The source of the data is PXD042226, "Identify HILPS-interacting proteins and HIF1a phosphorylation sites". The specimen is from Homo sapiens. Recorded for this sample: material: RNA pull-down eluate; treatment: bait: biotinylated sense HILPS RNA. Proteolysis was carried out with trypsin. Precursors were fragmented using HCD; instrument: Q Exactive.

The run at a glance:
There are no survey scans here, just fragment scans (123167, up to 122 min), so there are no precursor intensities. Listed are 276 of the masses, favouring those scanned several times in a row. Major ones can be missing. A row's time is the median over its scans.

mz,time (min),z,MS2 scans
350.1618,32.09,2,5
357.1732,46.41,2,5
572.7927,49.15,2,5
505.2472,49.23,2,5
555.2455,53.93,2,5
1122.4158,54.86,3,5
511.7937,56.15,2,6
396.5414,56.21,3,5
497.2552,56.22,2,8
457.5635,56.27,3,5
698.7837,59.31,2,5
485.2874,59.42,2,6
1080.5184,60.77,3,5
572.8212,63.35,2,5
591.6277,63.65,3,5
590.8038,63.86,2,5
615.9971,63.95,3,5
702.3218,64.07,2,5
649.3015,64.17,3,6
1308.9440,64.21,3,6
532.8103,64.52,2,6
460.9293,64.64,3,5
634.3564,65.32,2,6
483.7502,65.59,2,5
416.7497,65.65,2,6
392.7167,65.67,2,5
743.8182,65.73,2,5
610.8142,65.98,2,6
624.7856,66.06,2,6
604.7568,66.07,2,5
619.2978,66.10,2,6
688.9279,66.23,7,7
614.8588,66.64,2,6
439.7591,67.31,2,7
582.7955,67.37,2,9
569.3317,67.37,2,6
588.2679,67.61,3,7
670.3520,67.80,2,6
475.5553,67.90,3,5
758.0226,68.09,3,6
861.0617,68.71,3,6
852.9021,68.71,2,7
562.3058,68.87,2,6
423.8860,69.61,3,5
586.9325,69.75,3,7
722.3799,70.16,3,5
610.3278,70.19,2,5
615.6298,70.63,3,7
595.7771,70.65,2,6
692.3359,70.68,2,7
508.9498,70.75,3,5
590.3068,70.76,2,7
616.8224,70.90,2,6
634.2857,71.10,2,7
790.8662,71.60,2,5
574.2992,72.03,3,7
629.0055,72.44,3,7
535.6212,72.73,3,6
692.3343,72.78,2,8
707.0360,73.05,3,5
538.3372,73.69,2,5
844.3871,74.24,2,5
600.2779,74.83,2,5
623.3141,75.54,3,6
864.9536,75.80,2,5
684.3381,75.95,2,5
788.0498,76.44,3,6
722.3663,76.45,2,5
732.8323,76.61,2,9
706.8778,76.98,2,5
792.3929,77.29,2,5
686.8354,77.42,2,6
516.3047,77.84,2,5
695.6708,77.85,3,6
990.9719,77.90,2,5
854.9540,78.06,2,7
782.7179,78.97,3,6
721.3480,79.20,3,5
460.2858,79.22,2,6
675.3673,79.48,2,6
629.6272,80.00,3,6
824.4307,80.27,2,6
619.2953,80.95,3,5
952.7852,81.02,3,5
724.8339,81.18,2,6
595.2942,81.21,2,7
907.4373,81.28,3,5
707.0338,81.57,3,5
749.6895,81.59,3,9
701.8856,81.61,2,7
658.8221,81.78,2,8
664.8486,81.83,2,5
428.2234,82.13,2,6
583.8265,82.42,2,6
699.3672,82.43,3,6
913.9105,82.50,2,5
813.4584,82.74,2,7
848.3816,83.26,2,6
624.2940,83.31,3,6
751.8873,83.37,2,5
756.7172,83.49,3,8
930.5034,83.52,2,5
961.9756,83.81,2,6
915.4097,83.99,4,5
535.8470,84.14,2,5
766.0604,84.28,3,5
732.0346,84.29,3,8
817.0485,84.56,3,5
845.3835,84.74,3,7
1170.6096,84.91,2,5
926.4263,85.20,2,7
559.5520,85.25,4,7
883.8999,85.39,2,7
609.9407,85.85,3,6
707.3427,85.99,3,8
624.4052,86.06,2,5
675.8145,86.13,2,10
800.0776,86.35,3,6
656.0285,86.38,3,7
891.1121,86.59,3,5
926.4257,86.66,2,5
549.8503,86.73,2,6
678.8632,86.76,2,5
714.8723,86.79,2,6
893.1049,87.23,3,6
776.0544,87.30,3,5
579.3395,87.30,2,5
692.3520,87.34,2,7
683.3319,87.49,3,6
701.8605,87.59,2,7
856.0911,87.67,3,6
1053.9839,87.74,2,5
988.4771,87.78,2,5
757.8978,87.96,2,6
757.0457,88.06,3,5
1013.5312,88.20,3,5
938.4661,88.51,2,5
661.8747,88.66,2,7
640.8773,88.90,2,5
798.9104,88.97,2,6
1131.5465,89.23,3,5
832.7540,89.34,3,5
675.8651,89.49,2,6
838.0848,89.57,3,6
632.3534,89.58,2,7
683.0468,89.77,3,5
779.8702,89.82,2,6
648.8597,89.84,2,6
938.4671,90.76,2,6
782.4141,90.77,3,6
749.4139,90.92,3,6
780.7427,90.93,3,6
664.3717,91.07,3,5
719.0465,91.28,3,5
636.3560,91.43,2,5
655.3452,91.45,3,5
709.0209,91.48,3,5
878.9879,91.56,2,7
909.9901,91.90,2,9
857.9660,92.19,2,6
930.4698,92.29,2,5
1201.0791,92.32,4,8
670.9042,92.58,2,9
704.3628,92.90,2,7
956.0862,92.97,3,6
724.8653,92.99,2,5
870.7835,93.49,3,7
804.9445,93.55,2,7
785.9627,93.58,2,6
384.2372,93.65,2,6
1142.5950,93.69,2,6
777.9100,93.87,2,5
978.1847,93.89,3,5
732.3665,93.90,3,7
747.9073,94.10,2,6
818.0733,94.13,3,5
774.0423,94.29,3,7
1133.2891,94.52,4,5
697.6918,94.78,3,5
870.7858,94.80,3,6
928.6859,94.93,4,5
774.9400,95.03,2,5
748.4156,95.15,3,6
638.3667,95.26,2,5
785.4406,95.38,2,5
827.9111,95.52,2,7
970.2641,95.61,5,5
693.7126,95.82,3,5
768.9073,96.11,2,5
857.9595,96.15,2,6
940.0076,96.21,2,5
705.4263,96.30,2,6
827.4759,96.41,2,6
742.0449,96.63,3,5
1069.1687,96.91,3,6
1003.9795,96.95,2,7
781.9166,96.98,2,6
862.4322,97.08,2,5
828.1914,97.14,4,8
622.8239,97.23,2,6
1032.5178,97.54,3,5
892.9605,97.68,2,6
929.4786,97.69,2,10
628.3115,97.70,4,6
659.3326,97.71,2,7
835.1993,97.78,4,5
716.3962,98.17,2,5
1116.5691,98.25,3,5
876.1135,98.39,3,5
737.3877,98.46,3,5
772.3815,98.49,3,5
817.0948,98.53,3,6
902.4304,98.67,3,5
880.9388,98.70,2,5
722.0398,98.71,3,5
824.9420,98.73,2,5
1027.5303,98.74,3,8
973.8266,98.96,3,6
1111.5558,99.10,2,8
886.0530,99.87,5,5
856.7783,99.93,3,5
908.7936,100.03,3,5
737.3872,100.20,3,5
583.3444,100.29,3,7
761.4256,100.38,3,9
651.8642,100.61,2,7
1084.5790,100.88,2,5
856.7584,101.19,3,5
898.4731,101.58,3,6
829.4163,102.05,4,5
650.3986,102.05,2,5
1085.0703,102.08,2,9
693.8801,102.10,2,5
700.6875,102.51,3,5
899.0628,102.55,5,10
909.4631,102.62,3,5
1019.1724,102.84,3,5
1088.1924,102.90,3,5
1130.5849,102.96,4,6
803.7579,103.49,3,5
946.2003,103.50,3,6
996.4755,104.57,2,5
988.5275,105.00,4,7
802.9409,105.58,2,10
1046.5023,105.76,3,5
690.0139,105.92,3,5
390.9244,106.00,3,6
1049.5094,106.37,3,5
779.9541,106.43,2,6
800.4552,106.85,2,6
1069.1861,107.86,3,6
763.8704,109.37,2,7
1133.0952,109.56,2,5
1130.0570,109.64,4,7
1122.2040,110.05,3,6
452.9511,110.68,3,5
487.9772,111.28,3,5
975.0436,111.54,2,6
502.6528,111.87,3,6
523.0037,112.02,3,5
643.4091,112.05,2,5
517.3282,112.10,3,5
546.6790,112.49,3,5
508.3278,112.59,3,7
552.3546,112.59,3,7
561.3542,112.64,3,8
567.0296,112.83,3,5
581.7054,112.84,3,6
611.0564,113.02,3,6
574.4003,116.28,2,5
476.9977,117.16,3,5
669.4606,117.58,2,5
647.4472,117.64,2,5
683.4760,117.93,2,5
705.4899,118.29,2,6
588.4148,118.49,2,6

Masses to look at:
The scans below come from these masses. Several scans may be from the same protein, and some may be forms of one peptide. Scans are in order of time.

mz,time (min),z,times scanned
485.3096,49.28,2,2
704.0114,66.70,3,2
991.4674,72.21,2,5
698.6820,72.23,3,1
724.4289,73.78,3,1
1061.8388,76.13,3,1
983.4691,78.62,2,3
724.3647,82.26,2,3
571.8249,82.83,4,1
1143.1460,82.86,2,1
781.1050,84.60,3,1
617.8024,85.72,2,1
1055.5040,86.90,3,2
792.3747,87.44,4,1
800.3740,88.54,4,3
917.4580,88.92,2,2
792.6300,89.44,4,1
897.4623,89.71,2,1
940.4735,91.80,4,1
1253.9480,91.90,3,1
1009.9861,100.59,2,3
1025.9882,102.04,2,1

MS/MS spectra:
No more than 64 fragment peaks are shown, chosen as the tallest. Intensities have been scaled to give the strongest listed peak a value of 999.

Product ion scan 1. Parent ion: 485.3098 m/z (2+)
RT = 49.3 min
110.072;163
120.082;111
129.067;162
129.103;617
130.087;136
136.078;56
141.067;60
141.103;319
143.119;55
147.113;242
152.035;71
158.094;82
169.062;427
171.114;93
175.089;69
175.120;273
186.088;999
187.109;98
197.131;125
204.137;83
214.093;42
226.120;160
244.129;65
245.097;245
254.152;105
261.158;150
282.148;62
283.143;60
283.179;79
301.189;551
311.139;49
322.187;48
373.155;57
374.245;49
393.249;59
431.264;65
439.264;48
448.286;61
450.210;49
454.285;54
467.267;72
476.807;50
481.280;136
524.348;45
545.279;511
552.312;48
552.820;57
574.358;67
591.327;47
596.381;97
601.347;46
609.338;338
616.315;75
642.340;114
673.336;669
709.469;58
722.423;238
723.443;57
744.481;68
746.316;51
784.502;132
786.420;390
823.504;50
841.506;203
Fragment matches: 147.113 [y1 +K], 261.158 [y2 +N], 374.245 [y3 +L], 574.358 [y5 +TV], 784.502 [y7 +PL], 283.179 [b2 +K(+57.02)P], 596.381 [b5 +LTV], 709.469 [b6 +L], 823.504 [b7 +N], 129.103 [y1-H2O], 130.087 [y1-NH3], 244.129 [y2-NH3], 476.807 [prec-NH3++]
Peptide call: K(+57.02)PLTVLNK [0.25]; alternatively (+57.02)-KPLTVLNK [0.10]; alternatively other [0.65]
The peaks do not settle the modification site.
Source protein: Serine/threonine-protein kinase PLK1 (PLK1, P53350), if the peptide is right

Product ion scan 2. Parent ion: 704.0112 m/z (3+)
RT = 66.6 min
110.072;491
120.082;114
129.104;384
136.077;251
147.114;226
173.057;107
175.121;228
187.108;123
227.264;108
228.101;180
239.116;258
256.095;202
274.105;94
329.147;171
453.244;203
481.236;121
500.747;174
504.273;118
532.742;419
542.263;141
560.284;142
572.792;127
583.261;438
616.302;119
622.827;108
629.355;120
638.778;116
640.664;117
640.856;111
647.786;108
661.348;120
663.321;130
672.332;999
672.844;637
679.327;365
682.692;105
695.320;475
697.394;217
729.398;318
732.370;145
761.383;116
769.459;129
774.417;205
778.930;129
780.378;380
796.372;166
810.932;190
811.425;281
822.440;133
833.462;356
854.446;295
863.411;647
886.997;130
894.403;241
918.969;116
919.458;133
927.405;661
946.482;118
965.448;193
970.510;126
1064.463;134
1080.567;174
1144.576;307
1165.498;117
Fragment matches: 147.114 [y1 +K], 833.462 [y7], 970.510 [y8 +H], 1144.576 [y10 +SS], 572.792 [y10++], 672.844 [y12++ +TV], 729.398 [y13++ +L], 810.932 [y14++ +Y], 854.446 [y15++ +S], 918.969 [y16++ +E], 173.057 [b2 +DG], 274.105 [b3 +T], 129.104 [y1-H2O], 769.459 [y7-CH4SO], 640.856 [y12-CH4SO++], 697.394 [y13-CH4SO++], 778.930 [y14-CH4SO++], 256.095 [b3-H2O], 110.072 [H immonium], 136.077 [Y immonium]
Peptide call: DGTESYLTVSSHPNSLM(+15.99)KK [0.99]
Source protein: Serine/threonine-protein kinase PLK1 (PLK1, P53350)

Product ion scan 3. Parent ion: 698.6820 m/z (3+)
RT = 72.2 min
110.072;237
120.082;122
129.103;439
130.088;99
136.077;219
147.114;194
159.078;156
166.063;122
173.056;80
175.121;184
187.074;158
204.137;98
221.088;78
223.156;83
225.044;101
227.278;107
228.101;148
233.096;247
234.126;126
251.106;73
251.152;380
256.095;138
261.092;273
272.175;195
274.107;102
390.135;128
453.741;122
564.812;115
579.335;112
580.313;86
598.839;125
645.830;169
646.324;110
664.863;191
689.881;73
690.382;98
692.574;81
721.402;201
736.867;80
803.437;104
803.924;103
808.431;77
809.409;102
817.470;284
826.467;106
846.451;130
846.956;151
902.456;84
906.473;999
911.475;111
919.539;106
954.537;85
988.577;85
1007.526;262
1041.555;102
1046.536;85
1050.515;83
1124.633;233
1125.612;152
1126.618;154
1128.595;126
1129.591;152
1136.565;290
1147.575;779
Relative to scan 2, this peptide measures about 15.99 Da lighter. Shared peaks include scan 2's b2, b3 and y1. Shifted by that mass, divided by the ion's charge: that scan's y7 to 817.470, y8 to 954.537, y10 to 1128.595, y10++ to 564.812, y12++ to 664.863.
Fragment matches: 147.114 [y1 +K], 817.470 [y7], 954.537 [y8 +H], 1041.555 [y9 +S], 1128.595 [y10 +S], 564.812 [y10++], 664.863 [y12++ +TV], 721.402 [y13++ +L], 846.451 [y15++ +SY], 173.056 [b2 +DG], 274.107 [b3 +T], 129.103 [y1-H2O], 130.088 [y1-NH3], 902.456 [y16-NH3++], 256.095 [b3-H2O], 110.072 [H immonium], 136.077 [Y immonium], 846.956 [y15++ M+1], 1129.591 [y10 M+1]
Peptide call: DGTESYLTVSSHPNSLMKK [0.99]
Source protein: Serine/threonine-protein kinase PLK1 (PLK1, P53350)

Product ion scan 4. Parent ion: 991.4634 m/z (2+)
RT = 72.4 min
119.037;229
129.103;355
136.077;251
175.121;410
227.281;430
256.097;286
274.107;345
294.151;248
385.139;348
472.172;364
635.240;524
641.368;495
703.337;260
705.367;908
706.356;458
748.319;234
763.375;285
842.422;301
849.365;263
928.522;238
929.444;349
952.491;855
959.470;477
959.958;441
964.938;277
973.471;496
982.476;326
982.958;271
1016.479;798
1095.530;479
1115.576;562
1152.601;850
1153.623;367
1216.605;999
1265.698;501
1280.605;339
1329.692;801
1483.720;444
Relative to scan 2, the neutral mass is about 128.10 Da lighter. The peaks in common include that scan's b3. Shifted by that mass: scan 2's y7 to 705.367 (y6 here), y8 to 842.422 (y7 here), y10 to 1016.479 (y9 here).
Fragment matches: 294.151 [y2 +M(+15.99)K], 705.367 [y6], 842.422 [y7 +H], 929.444 [y8 +S], 1016.479 [y9 +S], 1115.576 [y10 +V], 1216.605 [y11 +T], 1329.692 [y12 +L], 274.107 [b3 +DGT], 129.103 [y1-H2O], 641.368 [y6-CH4SO], 952.491 [y9-CH4SO], 1152.601 [y11-CH4SO], 1265.698 [y12-CH4SO], 256.097 [b3-H2O], 385.139 [b4-H2O], 472.172 [b5-H2O], 635.240 [b6-H2O], 748.319 [b7-H2O], 849.365 [b8-H2O], 959.470 [prec-CH4SO++], 982.476 [prec-H2O++], 982.958 [prec-NH3++], 136.077 [Y immonium]
Peptide call: DGTESYLTVSSHPNSLM(+15.99)K [0.90]
Source protein: Serine/threonine-protein kinase PLK1 (PLK1, P53350)

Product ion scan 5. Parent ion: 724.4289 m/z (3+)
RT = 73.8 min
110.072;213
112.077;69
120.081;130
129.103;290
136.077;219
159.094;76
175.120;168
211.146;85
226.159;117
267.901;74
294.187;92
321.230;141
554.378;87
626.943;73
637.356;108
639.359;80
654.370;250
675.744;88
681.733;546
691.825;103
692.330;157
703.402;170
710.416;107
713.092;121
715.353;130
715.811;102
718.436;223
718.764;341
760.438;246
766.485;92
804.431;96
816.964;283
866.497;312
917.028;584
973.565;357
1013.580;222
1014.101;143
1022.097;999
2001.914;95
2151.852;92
Fragment matches: 175.120 [y1 +R], 654.370 [y5], 639.359 [y11++], 703.402 [y12++ +K], 816.964 [y14++ +LN], 866.497 [y15++ +V], 917.028 [y16++ +T], 973.565 [y17++ +L], 1022.097 [y18++ +P], 681.733 [y18+++], 226.159 [b2 +KP], 766.485 [b7], 1013.580 [y18-NH3++], 321.230 [b3-H2O], 718.436 [prec-H2O+++], 718.764 [prec-NH3+++], 211.146 [internal PL]
Peptide call: KPLTVLNKGLENPLPERPR [0.99]
Source protein: Serine/threonine-protein kinase PLK1 (PLK1, P53350)

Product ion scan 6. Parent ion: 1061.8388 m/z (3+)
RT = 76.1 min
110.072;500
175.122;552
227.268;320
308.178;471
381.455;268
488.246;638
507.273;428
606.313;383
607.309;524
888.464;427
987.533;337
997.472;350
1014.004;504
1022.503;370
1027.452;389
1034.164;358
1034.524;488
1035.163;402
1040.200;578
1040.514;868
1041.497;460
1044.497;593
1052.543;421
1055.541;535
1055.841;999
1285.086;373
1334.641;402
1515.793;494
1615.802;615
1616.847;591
Fragment matches: 175.122 [y1 +R], 488.246 [y4 +PSE], 888.464 [y8], 987.533 [y9 +V], 606.313 [y11++ +HS], 1022.503 [y18++], 1285.086 [y22++], 1334.641 [y23++ +V], 1014.004 [y18-NH3++], 1055.841 [prec-H2O+++], 110.072 [H immonium]
Peptide call: ETGEVVDC(+57.02)HLSDM(+15.99)LQQ(+0.98)LHSVNASKPSER [0.45]; alternatively ETGEVVDC(+57.02)HLSDM(+15.99)LQ(+0.98)QLHSVNASKPSER [0.40]; alternatively other [0.15]
The peaks do not settle the modification site.
Source protein: Serine/threonine-protein kinase PLK1 (PLK1, P53350)

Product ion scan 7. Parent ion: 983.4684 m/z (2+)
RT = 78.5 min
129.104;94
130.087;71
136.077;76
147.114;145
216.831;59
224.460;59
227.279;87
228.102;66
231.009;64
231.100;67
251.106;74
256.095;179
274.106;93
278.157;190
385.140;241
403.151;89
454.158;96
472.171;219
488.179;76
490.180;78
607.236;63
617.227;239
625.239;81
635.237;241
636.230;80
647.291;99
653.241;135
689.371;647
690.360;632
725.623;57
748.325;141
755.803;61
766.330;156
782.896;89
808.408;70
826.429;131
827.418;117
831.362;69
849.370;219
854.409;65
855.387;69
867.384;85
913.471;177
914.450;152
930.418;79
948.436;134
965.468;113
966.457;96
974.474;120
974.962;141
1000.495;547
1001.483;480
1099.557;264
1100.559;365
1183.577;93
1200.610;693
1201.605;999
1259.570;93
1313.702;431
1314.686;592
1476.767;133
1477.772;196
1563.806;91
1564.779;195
Compared with scan 4, this peptide measures about 15.99 Da lighter. The peaks in common include that scan's b3. Shifted by that mass: scan 4's y2 to 278.157, y6 to 689.371, y7 to 826.429, y8 to 913.471, y9 to 1000.495.
Fragment matches: 147.114 [y1 +K], 278.157 [y2 +M], 689.371 [y6], 826.429 [y7 +H], 913.471 [y8 +S], 1000.495 [y9 +S], 1099.557 [y10 +V], 1200.610 [y11 +T], 1313.702 [y12 +L], 1476.767 [y13 +Y], 1563.806 [y14 +S], 274.106 [b3 +DGT], 403.151 [b4 +E], 490.180 [b5 +S], 653.241 [b6 +Y], 766.330 [b7 +L], 867.384 [b8 +T], 966.457 [b9 +V], 129.104 [y1-H2O], 130.087 [y1-NH3], 808.408 [y7-H2O], 1183.577 [y11-NH3], 256.095 [b3-H2O], 385.140 [b4-H2O], 472.171 [b5-H2O], 635.237 [b6-H2O], 748.325 [b7-H2O], 849.370 [b8-H2O], 948.436 [b9-H2O], 1259.570 [b12-H2O], 974.474 [prec-H2O++], 974.962 [prec-NH3++], 231.100 [internal TE], 251.106 [internal SY], 136.077 [Y immonium], 1201.605 [y11 M+1], 1477.772 [y13 M+1]
Peptide call: DGTESYLTVSSHPNSLMK [0.99]
Source protein: Serine/threonine-protein kinase PLK1 (PLK1, P53350)

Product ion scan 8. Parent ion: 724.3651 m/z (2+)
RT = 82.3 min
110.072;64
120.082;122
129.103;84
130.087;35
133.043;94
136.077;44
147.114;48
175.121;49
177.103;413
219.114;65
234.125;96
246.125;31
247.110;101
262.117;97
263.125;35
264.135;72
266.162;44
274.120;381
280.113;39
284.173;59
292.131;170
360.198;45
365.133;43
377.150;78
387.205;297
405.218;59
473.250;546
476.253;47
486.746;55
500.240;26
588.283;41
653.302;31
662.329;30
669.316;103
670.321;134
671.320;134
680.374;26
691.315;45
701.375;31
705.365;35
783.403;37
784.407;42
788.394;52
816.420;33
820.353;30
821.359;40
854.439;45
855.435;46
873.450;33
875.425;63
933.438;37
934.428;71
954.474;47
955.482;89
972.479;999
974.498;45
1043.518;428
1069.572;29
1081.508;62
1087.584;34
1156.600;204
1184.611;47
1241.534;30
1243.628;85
Fragment matches: 175.121 [y1 +R], 473.250 [y4 +PSN], 588.283 [y5 +D], 788.394 [y7 +SL], 875.425 [y8 +S], 972.479 [y9 +P], 486.746 [y9++], 1043.518 [y10 +A], 1156.600 [y11 +I], 1243.628 [y12 +S], 292.131 [b2 +(+57.02)-FS], 405.218 [b3 +I], 476.253 [b4 +A], 954.474 [y9-H2O], 274.120 [b2-H2O], 387.205 [b3-H2O], 177.103 [a1], 264.135 [a2], 500.240 [internal PSSLD], 120.082 [F immonium]
Peptide call: (+57.02)-FSIAPSSLDPSNR [0.85]; alternatively other [0.15]
Source protein: Serine/threonine-protein kinase PLK1 (PLK1, P53350)

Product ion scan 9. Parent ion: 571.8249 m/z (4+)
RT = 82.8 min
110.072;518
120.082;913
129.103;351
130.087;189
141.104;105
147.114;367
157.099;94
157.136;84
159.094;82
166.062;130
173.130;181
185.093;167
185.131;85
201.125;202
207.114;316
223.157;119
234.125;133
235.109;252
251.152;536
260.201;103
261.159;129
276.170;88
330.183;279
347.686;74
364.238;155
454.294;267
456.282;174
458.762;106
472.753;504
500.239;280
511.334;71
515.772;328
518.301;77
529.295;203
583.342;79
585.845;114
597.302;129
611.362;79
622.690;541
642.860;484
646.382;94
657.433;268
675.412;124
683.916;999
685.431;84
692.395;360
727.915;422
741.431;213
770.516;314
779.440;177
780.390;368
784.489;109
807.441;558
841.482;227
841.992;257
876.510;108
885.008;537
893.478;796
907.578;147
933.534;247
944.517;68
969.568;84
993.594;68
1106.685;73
Fragment matches: 147.114 [y1 +K], 261.159 [y2 +N], 784.489 [y7], 683.916 [y12++], 456.282 [y12+++], 741.431 [y13++ +D], 841.482 [y15++ +SL], 885.008 [y16++ +S], 933.534 [y17++ +P], 622.690 [y17+++], 235.109 [b2 +FS], 129.103 [y1-H2O], 130.087 [y1-NH3], 675.412 [y12-NH3++], 330.183 [b3-H2O], 207.114 [a2], 500.239 [internal PSSLD], 120.082 [F immonium]
Peptide call: FSIAPSSLDPSNRKPLTVLNK [0.90]
Source protein: Serine/threonine-protein kinase PLK1 (PLK1, P53350)

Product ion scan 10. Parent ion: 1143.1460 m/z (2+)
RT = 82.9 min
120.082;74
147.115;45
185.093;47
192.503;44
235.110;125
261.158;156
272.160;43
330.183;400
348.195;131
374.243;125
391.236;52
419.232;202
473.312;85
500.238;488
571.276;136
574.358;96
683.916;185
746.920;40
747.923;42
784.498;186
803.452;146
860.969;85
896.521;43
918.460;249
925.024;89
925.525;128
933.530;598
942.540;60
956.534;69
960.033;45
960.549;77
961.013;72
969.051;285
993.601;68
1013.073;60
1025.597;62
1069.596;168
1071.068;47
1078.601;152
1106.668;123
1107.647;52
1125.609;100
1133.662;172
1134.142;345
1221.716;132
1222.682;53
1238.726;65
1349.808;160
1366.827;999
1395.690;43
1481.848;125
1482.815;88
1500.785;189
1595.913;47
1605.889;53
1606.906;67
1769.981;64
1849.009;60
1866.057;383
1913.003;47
Fragment matches: 147.115 [y1 +K], 261.158 [y2 +N], 374.243 [y3 +L], 473.312 [y4 +V], 574.358 [y5 +T], 784.498 [y7 +PL], 1366.827 [y12], 683.916 [y12++], 1481.848 [y13 +D], 1866.057 [y17], 933.530 [y17++], 969.051 [y18++ +A], 1025.597 [y19++ +I], 235.110 [b2 +FS], 348.195 [b3 +I], 419.232 [b4 +A], 918.460 [b9], 1500.785 [b14], 1069.596 [b20++], 1349.808 [y12-NH3], 925.024 [y17-NH3++], 330.183 [b3-H2O], 391.236 [a4], 1134.142 [prec-NH3++], 185.093 [internal PS], 272.160 [internal SIA], 500.238 [internal PSSLD], 120.082 [F immonium], 925.525 [y17-NH3++ M+1]
Peptide call: FSIAPSSLDPSNRKPLTVLNK picked at isotope +1 [0.99]
Source protein: Serine/threonine-protein kinase PLK1 (PLK1, P53350)

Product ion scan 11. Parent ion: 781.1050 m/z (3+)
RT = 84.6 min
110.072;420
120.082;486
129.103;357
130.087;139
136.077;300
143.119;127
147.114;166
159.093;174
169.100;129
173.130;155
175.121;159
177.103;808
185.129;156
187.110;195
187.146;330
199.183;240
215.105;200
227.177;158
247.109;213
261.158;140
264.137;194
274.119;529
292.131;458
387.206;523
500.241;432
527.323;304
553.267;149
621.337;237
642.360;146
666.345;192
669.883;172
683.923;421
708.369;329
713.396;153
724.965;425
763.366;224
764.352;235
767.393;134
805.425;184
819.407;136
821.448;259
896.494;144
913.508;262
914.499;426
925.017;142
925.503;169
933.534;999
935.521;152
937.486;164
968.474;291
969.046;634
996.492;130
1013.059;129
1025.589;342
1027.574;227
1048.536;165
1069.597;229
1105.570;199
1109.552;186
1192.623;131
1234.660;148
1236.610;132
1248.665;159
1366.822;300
Fragment matches: 147.114 [y1 +K], 261.158 [y2 +N], 1366.822 [y12], 683.923 [y12++], 933.534 [y17++], 969.046 [y18++ +A], 1025.589 [y19++ +I], 292.131 [b2 +(+57.02)-FS], 129.103 [y1-H2O], 130.087 [y1-NH3], 925.017 [y17-NH3++], 274.119 [b2-H2O], 387.206 [b3-H2O], 177.103 [a1], 264.137 [a2], 500.241 [internal PSSLD], 120.082 [F immonium]
Peptide call: (+57.02)-FSIAPSSLDPSNRKPLTVLNK [0.35]; alternatively other [0.65]
Source protein: Serine/threonine-protein kinase PLK1 (PLK1, P53350), if the peptide is right

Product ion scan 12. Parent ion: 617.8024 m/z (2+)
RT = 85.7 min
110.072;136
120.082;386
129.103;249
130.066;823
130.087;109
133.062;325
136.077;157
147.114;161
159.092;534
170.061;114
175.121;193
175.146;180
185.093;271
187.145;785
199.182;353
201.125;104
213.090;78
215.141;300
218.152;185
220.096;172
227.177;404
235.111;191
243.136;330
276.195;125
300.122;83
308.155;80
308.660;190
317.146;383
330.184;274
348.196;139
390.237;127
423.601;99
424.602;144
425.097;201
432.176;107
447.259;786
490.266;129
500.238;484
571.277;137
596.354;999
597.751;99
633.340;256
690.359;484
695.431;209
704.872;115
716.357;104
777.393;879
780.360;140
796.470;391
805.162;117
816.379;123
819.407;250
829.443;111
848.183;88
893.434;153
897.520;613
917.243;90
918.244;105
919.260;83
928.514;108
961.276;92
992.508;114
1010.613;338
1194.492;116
Fragment matches: 133.062 [y1 +N], 220.096 [y2 +S], 317.146 [y3 +P], 432.176 [y4 +D], 816.379 [y8], 235.111 [b2 +FS], 348.196 [b3 +I], 690.359 [b7], 300.122 [y3-NH3], 330.184 [b3-H2O], 120.082 [F immonium]
Peptide call: FSIAPSSLDPSN [0.99]
Source protein: Serine/threonine-protein kinase PLK1 (PLK1, P53350)

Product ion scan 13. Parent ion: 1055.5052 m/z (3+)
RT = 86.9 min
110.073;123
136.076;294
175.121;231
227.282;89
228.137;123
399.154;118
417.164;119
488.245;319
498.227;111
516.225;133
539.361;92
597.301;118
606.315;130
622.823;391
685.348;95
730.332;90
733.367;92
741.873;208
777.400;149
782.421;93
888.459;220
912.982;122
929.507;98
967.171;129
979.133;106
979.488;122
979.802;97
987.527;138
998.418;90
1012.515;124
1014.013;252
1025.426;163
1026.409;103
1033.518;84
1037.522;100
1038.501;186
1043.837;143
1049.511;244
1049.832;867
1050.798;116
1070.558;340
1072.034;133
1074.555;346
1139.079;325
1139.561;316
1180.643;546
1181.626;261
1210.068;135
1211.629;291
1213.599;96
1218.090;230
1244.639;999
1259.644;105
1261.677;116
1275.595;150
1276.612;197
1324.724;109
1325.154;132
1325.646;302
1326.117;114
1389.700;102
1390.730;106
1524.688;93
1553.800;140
Fragment matches: 175.121 [y1 +R], 488.245 [y4 +PSE], 888.459 [y8], 987.527 [y9 +V], 1074.555 [y10 +S], 1211.629 [y11 +H], 606.315 [y11++], 1324.724 [y12 +L], 1218.090 [y21++], 1275.595 [y22++ +D], 1325.154 [y23++ +V], 417.164 [b4], 516.225 [b5 +V], 730.332 [b7 +VD], 597.301 [y11-H2O++], 399.154 [b4-H2O], 498.227 [b5-H2O], 1049.511 [prec-H2O+++], 1049.832 [prec-NH3+++], 110.073 [H immonium], 1325.646 [y23++ M+1]
Peptide call: ETGEVVDC(+57.02)HLSD(-18.01)M(+15.99)LQQLHSVNASKPSER [0.25]; alternatively ETGEVVDC(+57.02)HLS(-18.01)DM(+15.99)LQQLHSVNASKPSER [0.10]; alternatively ETGEVVDC(+57.02)H(+15.99)LS(-18.01)DMLQQLHSVNASKPSER [0.05]; alternatively other [0.60]
The peaks do not settle the modification site.
Source protein: Serine/threonine-protein kinase PLK1 (PLK1, P53350), if the peptide is right

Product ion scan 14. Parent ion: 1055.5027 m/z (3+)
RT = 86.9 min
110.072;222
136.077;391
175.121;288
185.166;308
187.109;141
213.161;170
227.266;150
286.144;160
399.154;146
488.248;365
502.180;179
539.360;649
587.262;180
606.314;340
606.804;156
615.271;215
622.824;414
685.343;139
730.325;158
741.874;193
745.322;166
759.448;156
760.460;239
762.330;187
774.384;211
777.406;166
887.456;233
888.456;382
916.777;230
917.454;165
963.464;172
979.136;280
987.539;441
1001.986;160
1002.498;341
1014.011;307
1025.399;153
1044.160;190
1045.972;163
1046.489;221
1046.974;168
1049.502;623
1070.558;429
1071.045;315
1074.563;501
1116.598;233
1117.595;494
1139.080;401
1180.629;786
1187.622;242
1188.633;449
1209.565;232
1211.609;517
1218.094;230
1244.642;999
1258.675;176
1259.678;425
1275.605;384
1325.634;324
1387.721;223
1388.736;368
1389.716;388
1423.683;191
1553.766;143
Fragment matches: 175.121 [y1 +R], 488.248 [y4 +PSE], 888.456 [y8], 987.539 [y9 +V], 1074.563 [y10 +S], 1211.609 [y11 +H], 606.314 [y11++], 1218.094 [y21++], 1275.605 [y22++ +D], 730.325 [b7], 1045.972 [b18++], 1209.565 [y21-NH3++], 399.154 [b4-H2O], 1049.502 [prec-H2O+++], 286.144 [internal GEV], 110.072 [H immonium]
Peptide call: ETGEVVDC(+57.02)HLSD(-18.01)M(+15.99)LQQLHSVNASKPSER [0.25]; alternatively ETGEVVDC(+57.02)HLS(-18.01)DM(+15.99)LQQLHSVNASKPSER [0.10]; alternatively other [0.65]
The peaks do not settle the modification site.
Source protein: Serine/threonine-protein kinase PLK1 (PLK1, P53350), if the peptide is right

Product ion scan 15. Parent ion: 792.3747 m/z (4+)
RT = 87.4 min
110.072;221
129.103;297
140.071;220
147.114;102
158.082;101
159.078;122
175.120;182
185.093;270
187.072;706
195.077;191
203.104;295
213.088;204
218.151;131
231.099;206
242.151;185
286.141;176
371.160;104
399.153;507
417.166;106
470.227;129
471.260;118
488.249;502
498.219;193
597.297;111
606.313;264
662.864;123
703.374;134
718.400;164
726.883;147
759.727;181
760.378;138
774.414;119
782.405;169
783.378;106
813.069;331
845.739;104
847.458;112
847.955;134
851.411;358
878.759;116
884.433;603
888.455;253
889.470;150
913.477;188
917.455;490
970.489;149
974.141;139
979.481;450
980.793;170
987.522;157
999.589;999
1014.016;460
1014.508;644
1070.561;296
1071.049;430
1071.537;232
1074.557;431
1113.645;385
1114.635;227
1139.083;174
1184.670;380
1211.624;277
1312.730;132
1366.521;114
Fragment matches: 175.120 [y1 +R], 488.249 [y4 +PSE], 703.374 [y6 +SK], 774.414 [y7 +A], 888.455 [y8 +N], 987.522 [y9 +V], 1074.557 [y10 +S], 1211.624 [y11 +H], 606.313 [y11++], 662.864 [y12++ +L], 726.883 [y13++ +Q], 847.458 [y15++ +LQ], 970.489 [y17++ +DM], 1014.016 [y18++ +S], 1070.561 [y19++ +L], 1139.083 [y20++ +H], 759.727 [y20+++], 813.069 [y21+++ +C(+57.02)], 851.411 [y22+++ +D], 884.433 [y23+++ +V], 917.455 [y24+++ +V], 979.481 [y26+++ +GE], 231.099 [b2 +ET], 417.166 [b4 +GE], 782.405 [y14-NH3++], 213.088 [b2-H2O], 399.153 [b4-H2O], 498.219 [b5-H2O], 597.297 [b6-H2O], 203.104 [a2], 159.078 [internal TG], 185.093 [internal PS], 187.072 [internal GE], 242.151 [internal LQ], 286.141 [internal GEV], 110.072 [H immonium], 847.955 [y15++ M+1]
Peptide call: ETGEVVDC(+57.02)HLSDMLQQLHSVNASKPSER [0.90]
Source protein: Serine/threonine-protein kinase PLK1 (PLK1, P53350)

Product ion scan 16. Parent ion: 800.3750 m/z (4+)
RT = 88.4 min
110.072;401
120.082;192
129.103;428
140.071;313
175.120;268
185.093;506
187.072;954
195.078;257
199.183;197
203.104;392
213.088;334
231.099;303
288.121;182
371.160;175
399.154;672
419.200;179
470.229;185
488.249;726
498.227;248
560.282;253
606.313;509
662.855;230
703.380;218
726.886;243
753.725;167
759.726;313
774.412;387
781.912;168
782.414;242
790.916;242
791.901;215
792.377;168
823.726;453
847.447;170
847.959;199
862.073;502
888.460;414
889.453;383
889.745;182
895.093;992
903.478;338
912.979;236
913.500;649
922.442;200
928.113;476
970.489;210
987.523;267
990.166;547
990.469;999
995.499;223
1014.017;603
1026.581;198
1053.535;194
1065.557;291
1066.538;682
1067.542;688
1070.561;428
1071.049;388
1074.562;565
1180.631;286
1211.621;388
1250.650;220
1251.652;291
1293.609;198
Fragment matches: nothing assigned
Peptide call: no reliable match

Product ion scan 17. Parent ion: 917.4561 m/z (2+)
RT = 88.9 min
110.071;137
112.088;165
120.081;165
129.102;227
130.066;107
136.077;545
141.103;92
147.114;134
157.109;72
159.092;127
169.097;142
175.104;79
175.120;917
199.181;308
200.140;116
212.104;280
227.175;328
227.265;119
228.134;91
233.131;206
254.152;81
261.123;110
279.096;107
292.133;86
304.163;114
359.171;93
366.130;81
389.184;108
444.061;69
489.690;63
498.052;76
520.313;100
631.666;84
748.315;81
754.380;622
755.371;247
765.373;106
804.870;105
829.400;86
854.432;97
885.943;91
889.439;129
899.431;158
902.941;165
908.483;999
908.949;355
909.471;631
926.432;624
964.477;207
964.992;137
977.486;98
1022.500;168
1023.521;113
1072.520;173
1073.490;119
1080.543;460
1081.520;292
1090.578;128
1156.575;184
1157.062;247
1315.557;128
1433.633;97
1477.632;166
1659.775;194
Fragment matches: 175.120 [y1 +R], 304.163 [y2 +E], 908.483 [y7], 1023.521 [y8 +D], 1080.543 [y9 +G], 227.175 [b2 +LI], 754.380 [b6], 926.432 [b8 +GD], 1659.775 [b14], 157.109 [y1-H2O], 1477.632 [y12-NH3], 199.181 [a2], 908.949 [prec-NH3++], 292.133 [internal QY], 112.088 [R-NH3 immonium], 136.077 [Y immonium]
Peptide call: LILYNDGDSLQYIER and a sodium ion in place of a proton (+21.982 Da), position not fixed by the fragments [0.40]; alternatively other [0.60]
Source protein: Serine/threonine-protein kinase PLK1 (PLK1, P53350), if the peptide is right

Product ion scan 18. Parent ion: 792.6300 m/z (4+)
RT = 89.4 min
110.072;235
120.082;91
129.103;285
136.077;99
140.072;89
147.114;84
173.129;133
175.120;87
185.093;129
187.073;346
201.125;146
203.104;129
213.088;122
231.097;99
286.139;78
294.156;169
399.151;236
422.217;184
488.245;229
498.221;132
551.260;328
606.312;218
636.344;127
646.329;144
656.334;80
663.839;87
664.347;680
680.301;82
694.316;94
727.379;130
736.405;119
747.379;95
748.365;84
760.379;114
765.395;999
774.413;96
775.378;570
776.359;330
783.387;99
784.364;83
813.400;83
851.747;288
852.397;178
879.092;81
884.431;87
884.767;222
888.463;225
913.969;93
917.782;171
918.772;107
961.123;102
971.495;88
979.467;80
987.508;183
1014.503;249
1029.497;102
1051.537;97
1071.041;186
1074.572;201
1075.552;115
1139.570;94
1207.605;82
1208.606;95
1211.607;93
Compared with scan 15, the neutral mass is about 1.02 Da heavier. The peaks in common include that scan's y1, y4, y7, y8, y9, y10, y11 and y11++. Shifted by that mass, divided by the ion's charge: scan 15's y13++ to 727.379, y20++ to 1139.570, y21+++ to 813.400, y22+++ to 851.747, y23+++ to 884.767.
Fragment matches: 175.120 [y1 +R], 488.245 [y4 +PSE], 774.413 [y7 +ASK], 888.463 [y8 +N], 987.508 [y9 +V], 1074.572 [y10 +S], 1211.607 [y11 +H], 606.312 [y11++], 727.379 [y13++ +Q(+0.98)L], 1014.503 [y18++], 1071.041 [y19++ +L], 1139.570 [y20++ +H], 813.400 [y21+++ +C(+57.02)], 851.747 [y22+++ +D], 884.767 [y23+++ +V], 917.782 [y24+++ +V], 231.097 [b2 +ET], 213.088 [b2-H2O], 399.151 [b4-H2O], 498.221 [b5-H2O], 203.104 [a2], 286.139 [internal GEV], 110.072 [H immonium]
Peptide call: ETGEVVDC(+57.02)HLSDMLQQ(+0.98)LHSVNASKPSER [0.85]; alternatively ETGEVVDC(+57.02)HLSDMLQ(+0.98)QLHSVNASKPSER [0.10]
The peaks do not settle the modification site.
Source protein: Serine/threonine-protein kinase PLK1 (PLK1, P53350)

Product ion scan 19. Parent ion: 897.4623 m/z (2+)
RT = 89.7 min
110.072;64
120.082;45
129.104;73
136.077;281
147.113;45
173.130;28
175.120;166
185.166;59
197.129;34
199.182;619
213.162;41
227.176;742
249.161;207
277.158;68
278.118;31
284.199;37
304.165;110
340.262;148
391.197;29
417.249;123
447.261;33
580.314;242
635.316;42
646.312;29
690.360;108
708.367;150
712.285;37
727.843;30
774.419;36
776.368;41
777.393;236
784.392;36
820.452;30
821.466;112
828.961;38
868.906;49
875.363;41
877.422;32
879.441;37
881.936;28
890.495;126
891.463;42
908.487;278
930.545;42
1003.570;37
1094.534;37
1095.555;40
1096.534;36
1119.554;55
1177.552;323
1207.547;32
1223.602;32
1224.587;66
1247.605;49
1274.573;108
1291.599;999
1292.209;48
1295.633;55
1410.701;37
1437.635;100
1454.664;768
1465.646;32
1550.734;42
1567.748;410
Fragment matches: 175.120 [y1 +R], 304.165 [y2 +E], 417.249 [y3 +I], 580.314 [y4 +Y], 708.367 [y5 +Q], 821.466 [y6 +L], 908.487 [y7 +S], 1177.552 [y10 +DGD(-18.01)], 1291.599 [y11 +N], 646.312 [y11++], 1454.664 [y12 +Y], 727.843 [y12++], 1567.748 [y13 +L], 784.392 [y13++], 227.176 [b2 +LI], 340.262 [b3 +L], 690.360 [y5-H2O], 890.495 [y7-H2O], 891.463 [y7-NH3], 1274.573 [y11-NH3], 1437.635 [y12-NH3], 1550.734 [y13-NH3], 199.182 [a2], 249.161 [internal LY-CO], 277.158 [internal LY], 278.118 [internal YN], 391.197 [internal LYN], 136.077 [Y immonium]
Peptide call: LILYNDGD(-18.01)SLQYIER [0.45]; alternatively LILYND(-18.01)GDSLQYIER [0.45]; alternatively other [0.10]
The peaks do not settle the modification site.
Source protein: Serine/threonine-protein kinase PLK1 (PLK1, P53350)

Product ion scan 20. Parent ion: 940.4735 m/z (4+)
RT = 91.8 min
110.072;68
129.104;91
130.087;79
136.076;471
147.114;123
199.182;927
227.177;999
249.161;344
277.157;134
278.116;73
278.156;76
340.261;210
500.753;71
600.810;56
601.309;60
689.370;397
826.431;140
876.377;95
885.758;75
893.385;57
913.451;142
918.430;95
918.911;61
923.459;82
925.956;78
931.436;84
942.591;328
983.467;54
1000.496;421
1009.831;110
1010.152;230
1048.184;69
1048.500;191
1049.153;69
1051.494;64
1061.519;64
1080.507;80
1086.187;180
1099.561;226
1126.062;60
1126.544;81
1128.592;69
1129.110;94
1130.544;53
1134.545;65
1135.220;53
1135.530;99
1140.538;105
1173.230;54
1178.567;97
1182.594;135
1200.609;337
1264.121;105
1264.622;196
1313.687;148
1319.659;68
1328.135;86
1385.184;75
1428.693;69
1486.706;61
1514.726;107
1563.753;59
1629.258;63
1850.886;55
Compared with scan 7, the neutral mass is about 1792.94 Da heavier. The peaks in common include that scan's y2, y6, y7, y8, y9, y10, y11 and y12.
Fragment matches: 147.114 [y1 +K], 278.156 [y2 +M], 689.370 [y6], 826.431 [y7 +H], 913.451 [y8 +S], 1000.496 [y9 +S], 500.753 [y9++], 1099.561 [y10 +V], 1200.609 [y11 +T], 600.810 [y11++], 1313.687 [y12 +L], 1850.886 [y17], 925.956 [y17++], 1061.519 [y19++ +RD], 1126.062 [y20++ +E], 1182.594 [y21++ +I], 1264.121 [y22++ +Y], 1328.135 [y23++ +Q], 885.758 [y23+++], 923.459 [y24+++ +L], 1009.831 [y27+++ +GDS], 1048.184 [y28+++ +D], 1086.187 [y29+++ +N], 1140.538 [y30+++ +Y], 227.177 [b2 +LI], 340.261 [b3 +L], 983.467 [b17++], 129.104 [y1-H2O], 130.087 [y1-NH3], 1319.659 [y23-NH3++], 199.182 [a2], 249.161 [internal LY-CO], 277.157 [internal LY], 278.116 [internal YN], 110.072 [H immonium], 136.076 [Y immonium], 601.309 [y11++ M+1], 1264.622 [y22++ M+1]
Peptide call: LILYNDGDSLQYIERDGTESYLTVSSHPNSLMK [0.90]
Source protein: Serine/threonine-protein kinase PLK1 (PLK1, P53350)

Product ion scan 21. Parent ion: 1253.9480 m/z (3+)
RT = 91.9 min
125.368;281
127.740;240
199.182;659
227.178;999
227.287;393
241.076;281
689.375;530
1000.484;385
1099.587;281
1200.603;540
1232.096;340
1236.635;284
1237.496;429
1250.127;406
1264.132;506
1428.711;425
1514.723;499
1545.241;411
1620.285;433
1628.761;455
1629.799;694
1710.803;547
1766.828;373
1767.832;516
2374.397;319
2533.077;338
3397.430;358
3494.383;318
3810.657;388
Compared with scan 20, the neutral mass is about 0.96 Da heavier. Recurring here: scan 20's b2, y6, y9, y11 and y22++.
Fragment matches: 689.375 [y6], 1000.484 [y9 +SSH], 1099.587 [y10 +V], 1200.603 [y11 +T], 1264.132 [y22++], 1428.711 [y25++ +SLQ(+0.98)], 1514.723 [y27++ +GD], 1710.803 [y30++ +YND], 227.178 [b2 +LI], 1620.285 [y29-H2O++], 199.182 [a2]
Peptide call: LILYNDGDSLQ(+0.98)YIERDGTESYLTVSSHPNSLMK [0.85]; alternatively other [0.15]
Source protein: Serine/threonine-protein kinase PLK1 (PLK1, P53350)

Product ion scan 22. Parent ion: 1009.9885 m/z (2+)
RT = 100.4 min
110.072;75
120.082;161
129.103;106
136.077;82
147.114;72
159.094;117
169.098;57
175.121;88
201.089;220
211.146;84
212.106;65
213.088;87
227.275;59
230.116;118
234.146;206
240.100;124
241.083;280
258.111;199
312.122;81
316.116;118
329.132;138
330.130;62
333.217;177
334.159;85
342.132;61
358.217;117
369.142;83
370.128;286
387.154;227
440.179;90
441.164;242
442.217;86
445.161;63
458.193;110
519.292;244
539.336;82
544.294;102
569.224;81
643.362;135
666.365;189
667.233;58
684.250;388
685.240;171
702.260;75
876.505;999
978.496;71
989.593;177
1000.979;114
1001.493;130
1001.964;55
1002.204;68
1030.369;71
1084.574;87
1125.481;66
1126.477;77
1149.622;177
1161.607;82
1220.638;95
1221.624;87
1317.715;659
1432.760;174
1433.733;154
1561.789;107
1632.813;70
Fragment matches: 147.114 [y1 +K], 234.146 [y2 +S], 333.217 [y3 +V], 519.292 [y4 +W], 666.365 [y5 +F], 876.505 [y7 +PI], 989.593 [y8 +I], 1149.622 [y9 +C(+57.02)], 1317.715 [y11 +PA], 1561.789 [y13 +ED], 1632.813 [y14 +A], 258.111 [b2 +QE], 387.154 [b3 +E], 458.193 [b4 +A], 702.260 [b6 +ED], 129.103 [y1-H2O], 240.100 [b2-H2O], 241.083 [b2-NH3], 369.142 [b3-H2O], 370.128 [b3-NH3], 440.179 [b4-H2O], 441.164 [b4-NH3], 569.224 [b5-H2O], 684.250 [b6-H2O], 685.240 [b6-NH3], 230.116 [a2], 1000.979 [prec-H2O++], 169.098 [internal PA], 201.089 [internal EA], 211.146 [internal IP], 213.088 [internal DP], 312.122 [internal EEA-H2O], 316.116 [internal AED], 329.132 [internal PAC(+57.02)], 330.130 [internal EEA], 334.159 [internal FW], 342.132 [internal EDP], 358.217 [internal PIF], 442.217 [internal PAC(+57.02)I], 445.161 [internal EAED], 544.294 [internal PIFW], 643.362 [internal PIFWV], 120.082 [F immonium], 159.094 [W immonium]
Peptide call: QEEAEDPAC(+57.02)IPIFWVSK [0.99]
Source protein: Serine/threonine-protein kinase PLK1 (PLK1, P53350)

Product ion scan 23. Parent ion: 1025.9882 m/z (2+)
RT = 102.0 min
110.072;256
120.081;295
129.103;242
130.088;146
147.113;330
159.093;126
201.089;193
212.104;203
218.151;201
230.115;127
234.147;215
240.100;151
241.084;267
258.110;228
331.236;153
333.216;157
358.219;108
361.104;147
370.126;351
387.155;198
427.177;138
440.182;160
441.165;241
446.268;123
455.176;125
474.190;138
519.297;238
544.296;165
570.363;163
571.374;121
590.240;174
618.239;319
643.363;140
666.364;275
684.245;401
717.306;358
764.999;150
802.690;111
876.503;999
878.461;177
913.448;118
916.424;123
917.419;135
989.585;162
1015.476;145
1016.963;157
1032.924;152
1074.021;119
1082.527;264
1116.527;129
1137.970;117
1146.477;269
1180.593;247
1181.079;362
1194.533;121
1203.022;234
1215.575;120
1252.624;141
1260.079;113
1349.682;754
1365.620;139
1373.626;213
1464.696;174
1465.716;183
Fragment matches: nothing assigned
Peptide call: no confident match

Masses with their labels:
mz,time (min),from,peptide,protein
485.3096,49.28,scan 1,K(+57.02)PLTVLNK (only a guess),"PLK1, if the peptide is right"
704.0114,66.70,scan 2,DGTESYLTVSSHPNSLM(+15.99)KK,PLK1
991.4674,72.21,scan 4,DGTESYLTVSSHPNSLM(+15.99)K,PLK1
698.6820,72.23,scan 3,DGTESYLTVSSHPNSLMKK,PLK1
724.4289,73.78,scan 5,KPLTVLNKGLENPLPERPR,PLK1
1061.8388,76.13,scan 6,ETGEVVDC(+57.02)HLSDM(+15.99)LQQ(+0.98)LHSVNASKPSER (site uncertain),PLK1
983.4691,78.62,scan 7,DGTESYLTVSSHPNSLMK,PLK1
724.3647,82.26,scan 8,(+57.02)-FSIAPSSLDPSNR,PLK1
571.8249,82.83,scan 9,FSIAPSSLDPSNRKPLTVLNK,PLK1
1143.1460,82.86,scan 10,FSIAPSSLDPSNRKPLTVLNK picked at isotope +1,PLK1
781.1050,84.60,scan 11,(+57.02)-FSIAPSSLDPSNRKPLTVLNK (only a guess),"PLK1, if the peptide is right"
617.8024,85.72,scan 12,FSIAPSSLDPSN,PLK1
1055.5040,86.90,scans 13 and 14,ETGEVVDC(+57.02)HLSD(-18.01)M(+15.99)LQQLHSVNASKPSER (only a guess),"PLK1, if the peptide is right"
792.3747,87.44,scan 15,ETGEVVDC(+57.02)HLSDMLQQLHSVNASKPSER,PLK1
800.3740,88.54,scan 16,no label,-
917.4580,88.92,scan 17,"LILYNDGDSLQYIER plus a sodium ion in place of a proton (+21.982 Da), site not determined (only a guess)","PLK1, if the peptide is right"
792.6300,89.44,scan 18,ETGEVVDC(+57.02)HLSDMLQQ(+0.98)LHSVNASKPSER (site uncertain),PLK1
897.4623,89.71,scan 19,LILYNDGD(-18.01)SLQYIER (site uncertain),PLK1
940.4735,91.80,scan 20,LILYNDGDSLQYIERDGTESYLTVSSHPNSLMK,PLK1
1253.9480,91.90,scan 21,LILYNDGDSLQ(+0.98)YIERDGTESYLTVSSHPNSLMK,PLK1
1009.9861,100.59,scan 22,QEEAEDPAC(+57.02)IPIFWVSK,PLK1
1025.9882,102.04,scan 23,no label,-

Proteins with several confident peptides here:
- Scans 2, 3, 4, 5, 6, 7, 8, 9, 10, 12, 15, 18, 19, 20, 21 and 22: 10 peptides of Serine/threonine-protein kinase PLK1 (PLK1, P53350). These scans cover residues 325-356, 365-392, 397-413 and 442-475 of its 603 residues. Scans 1, 11, 13, 14 and 17 may belong here too.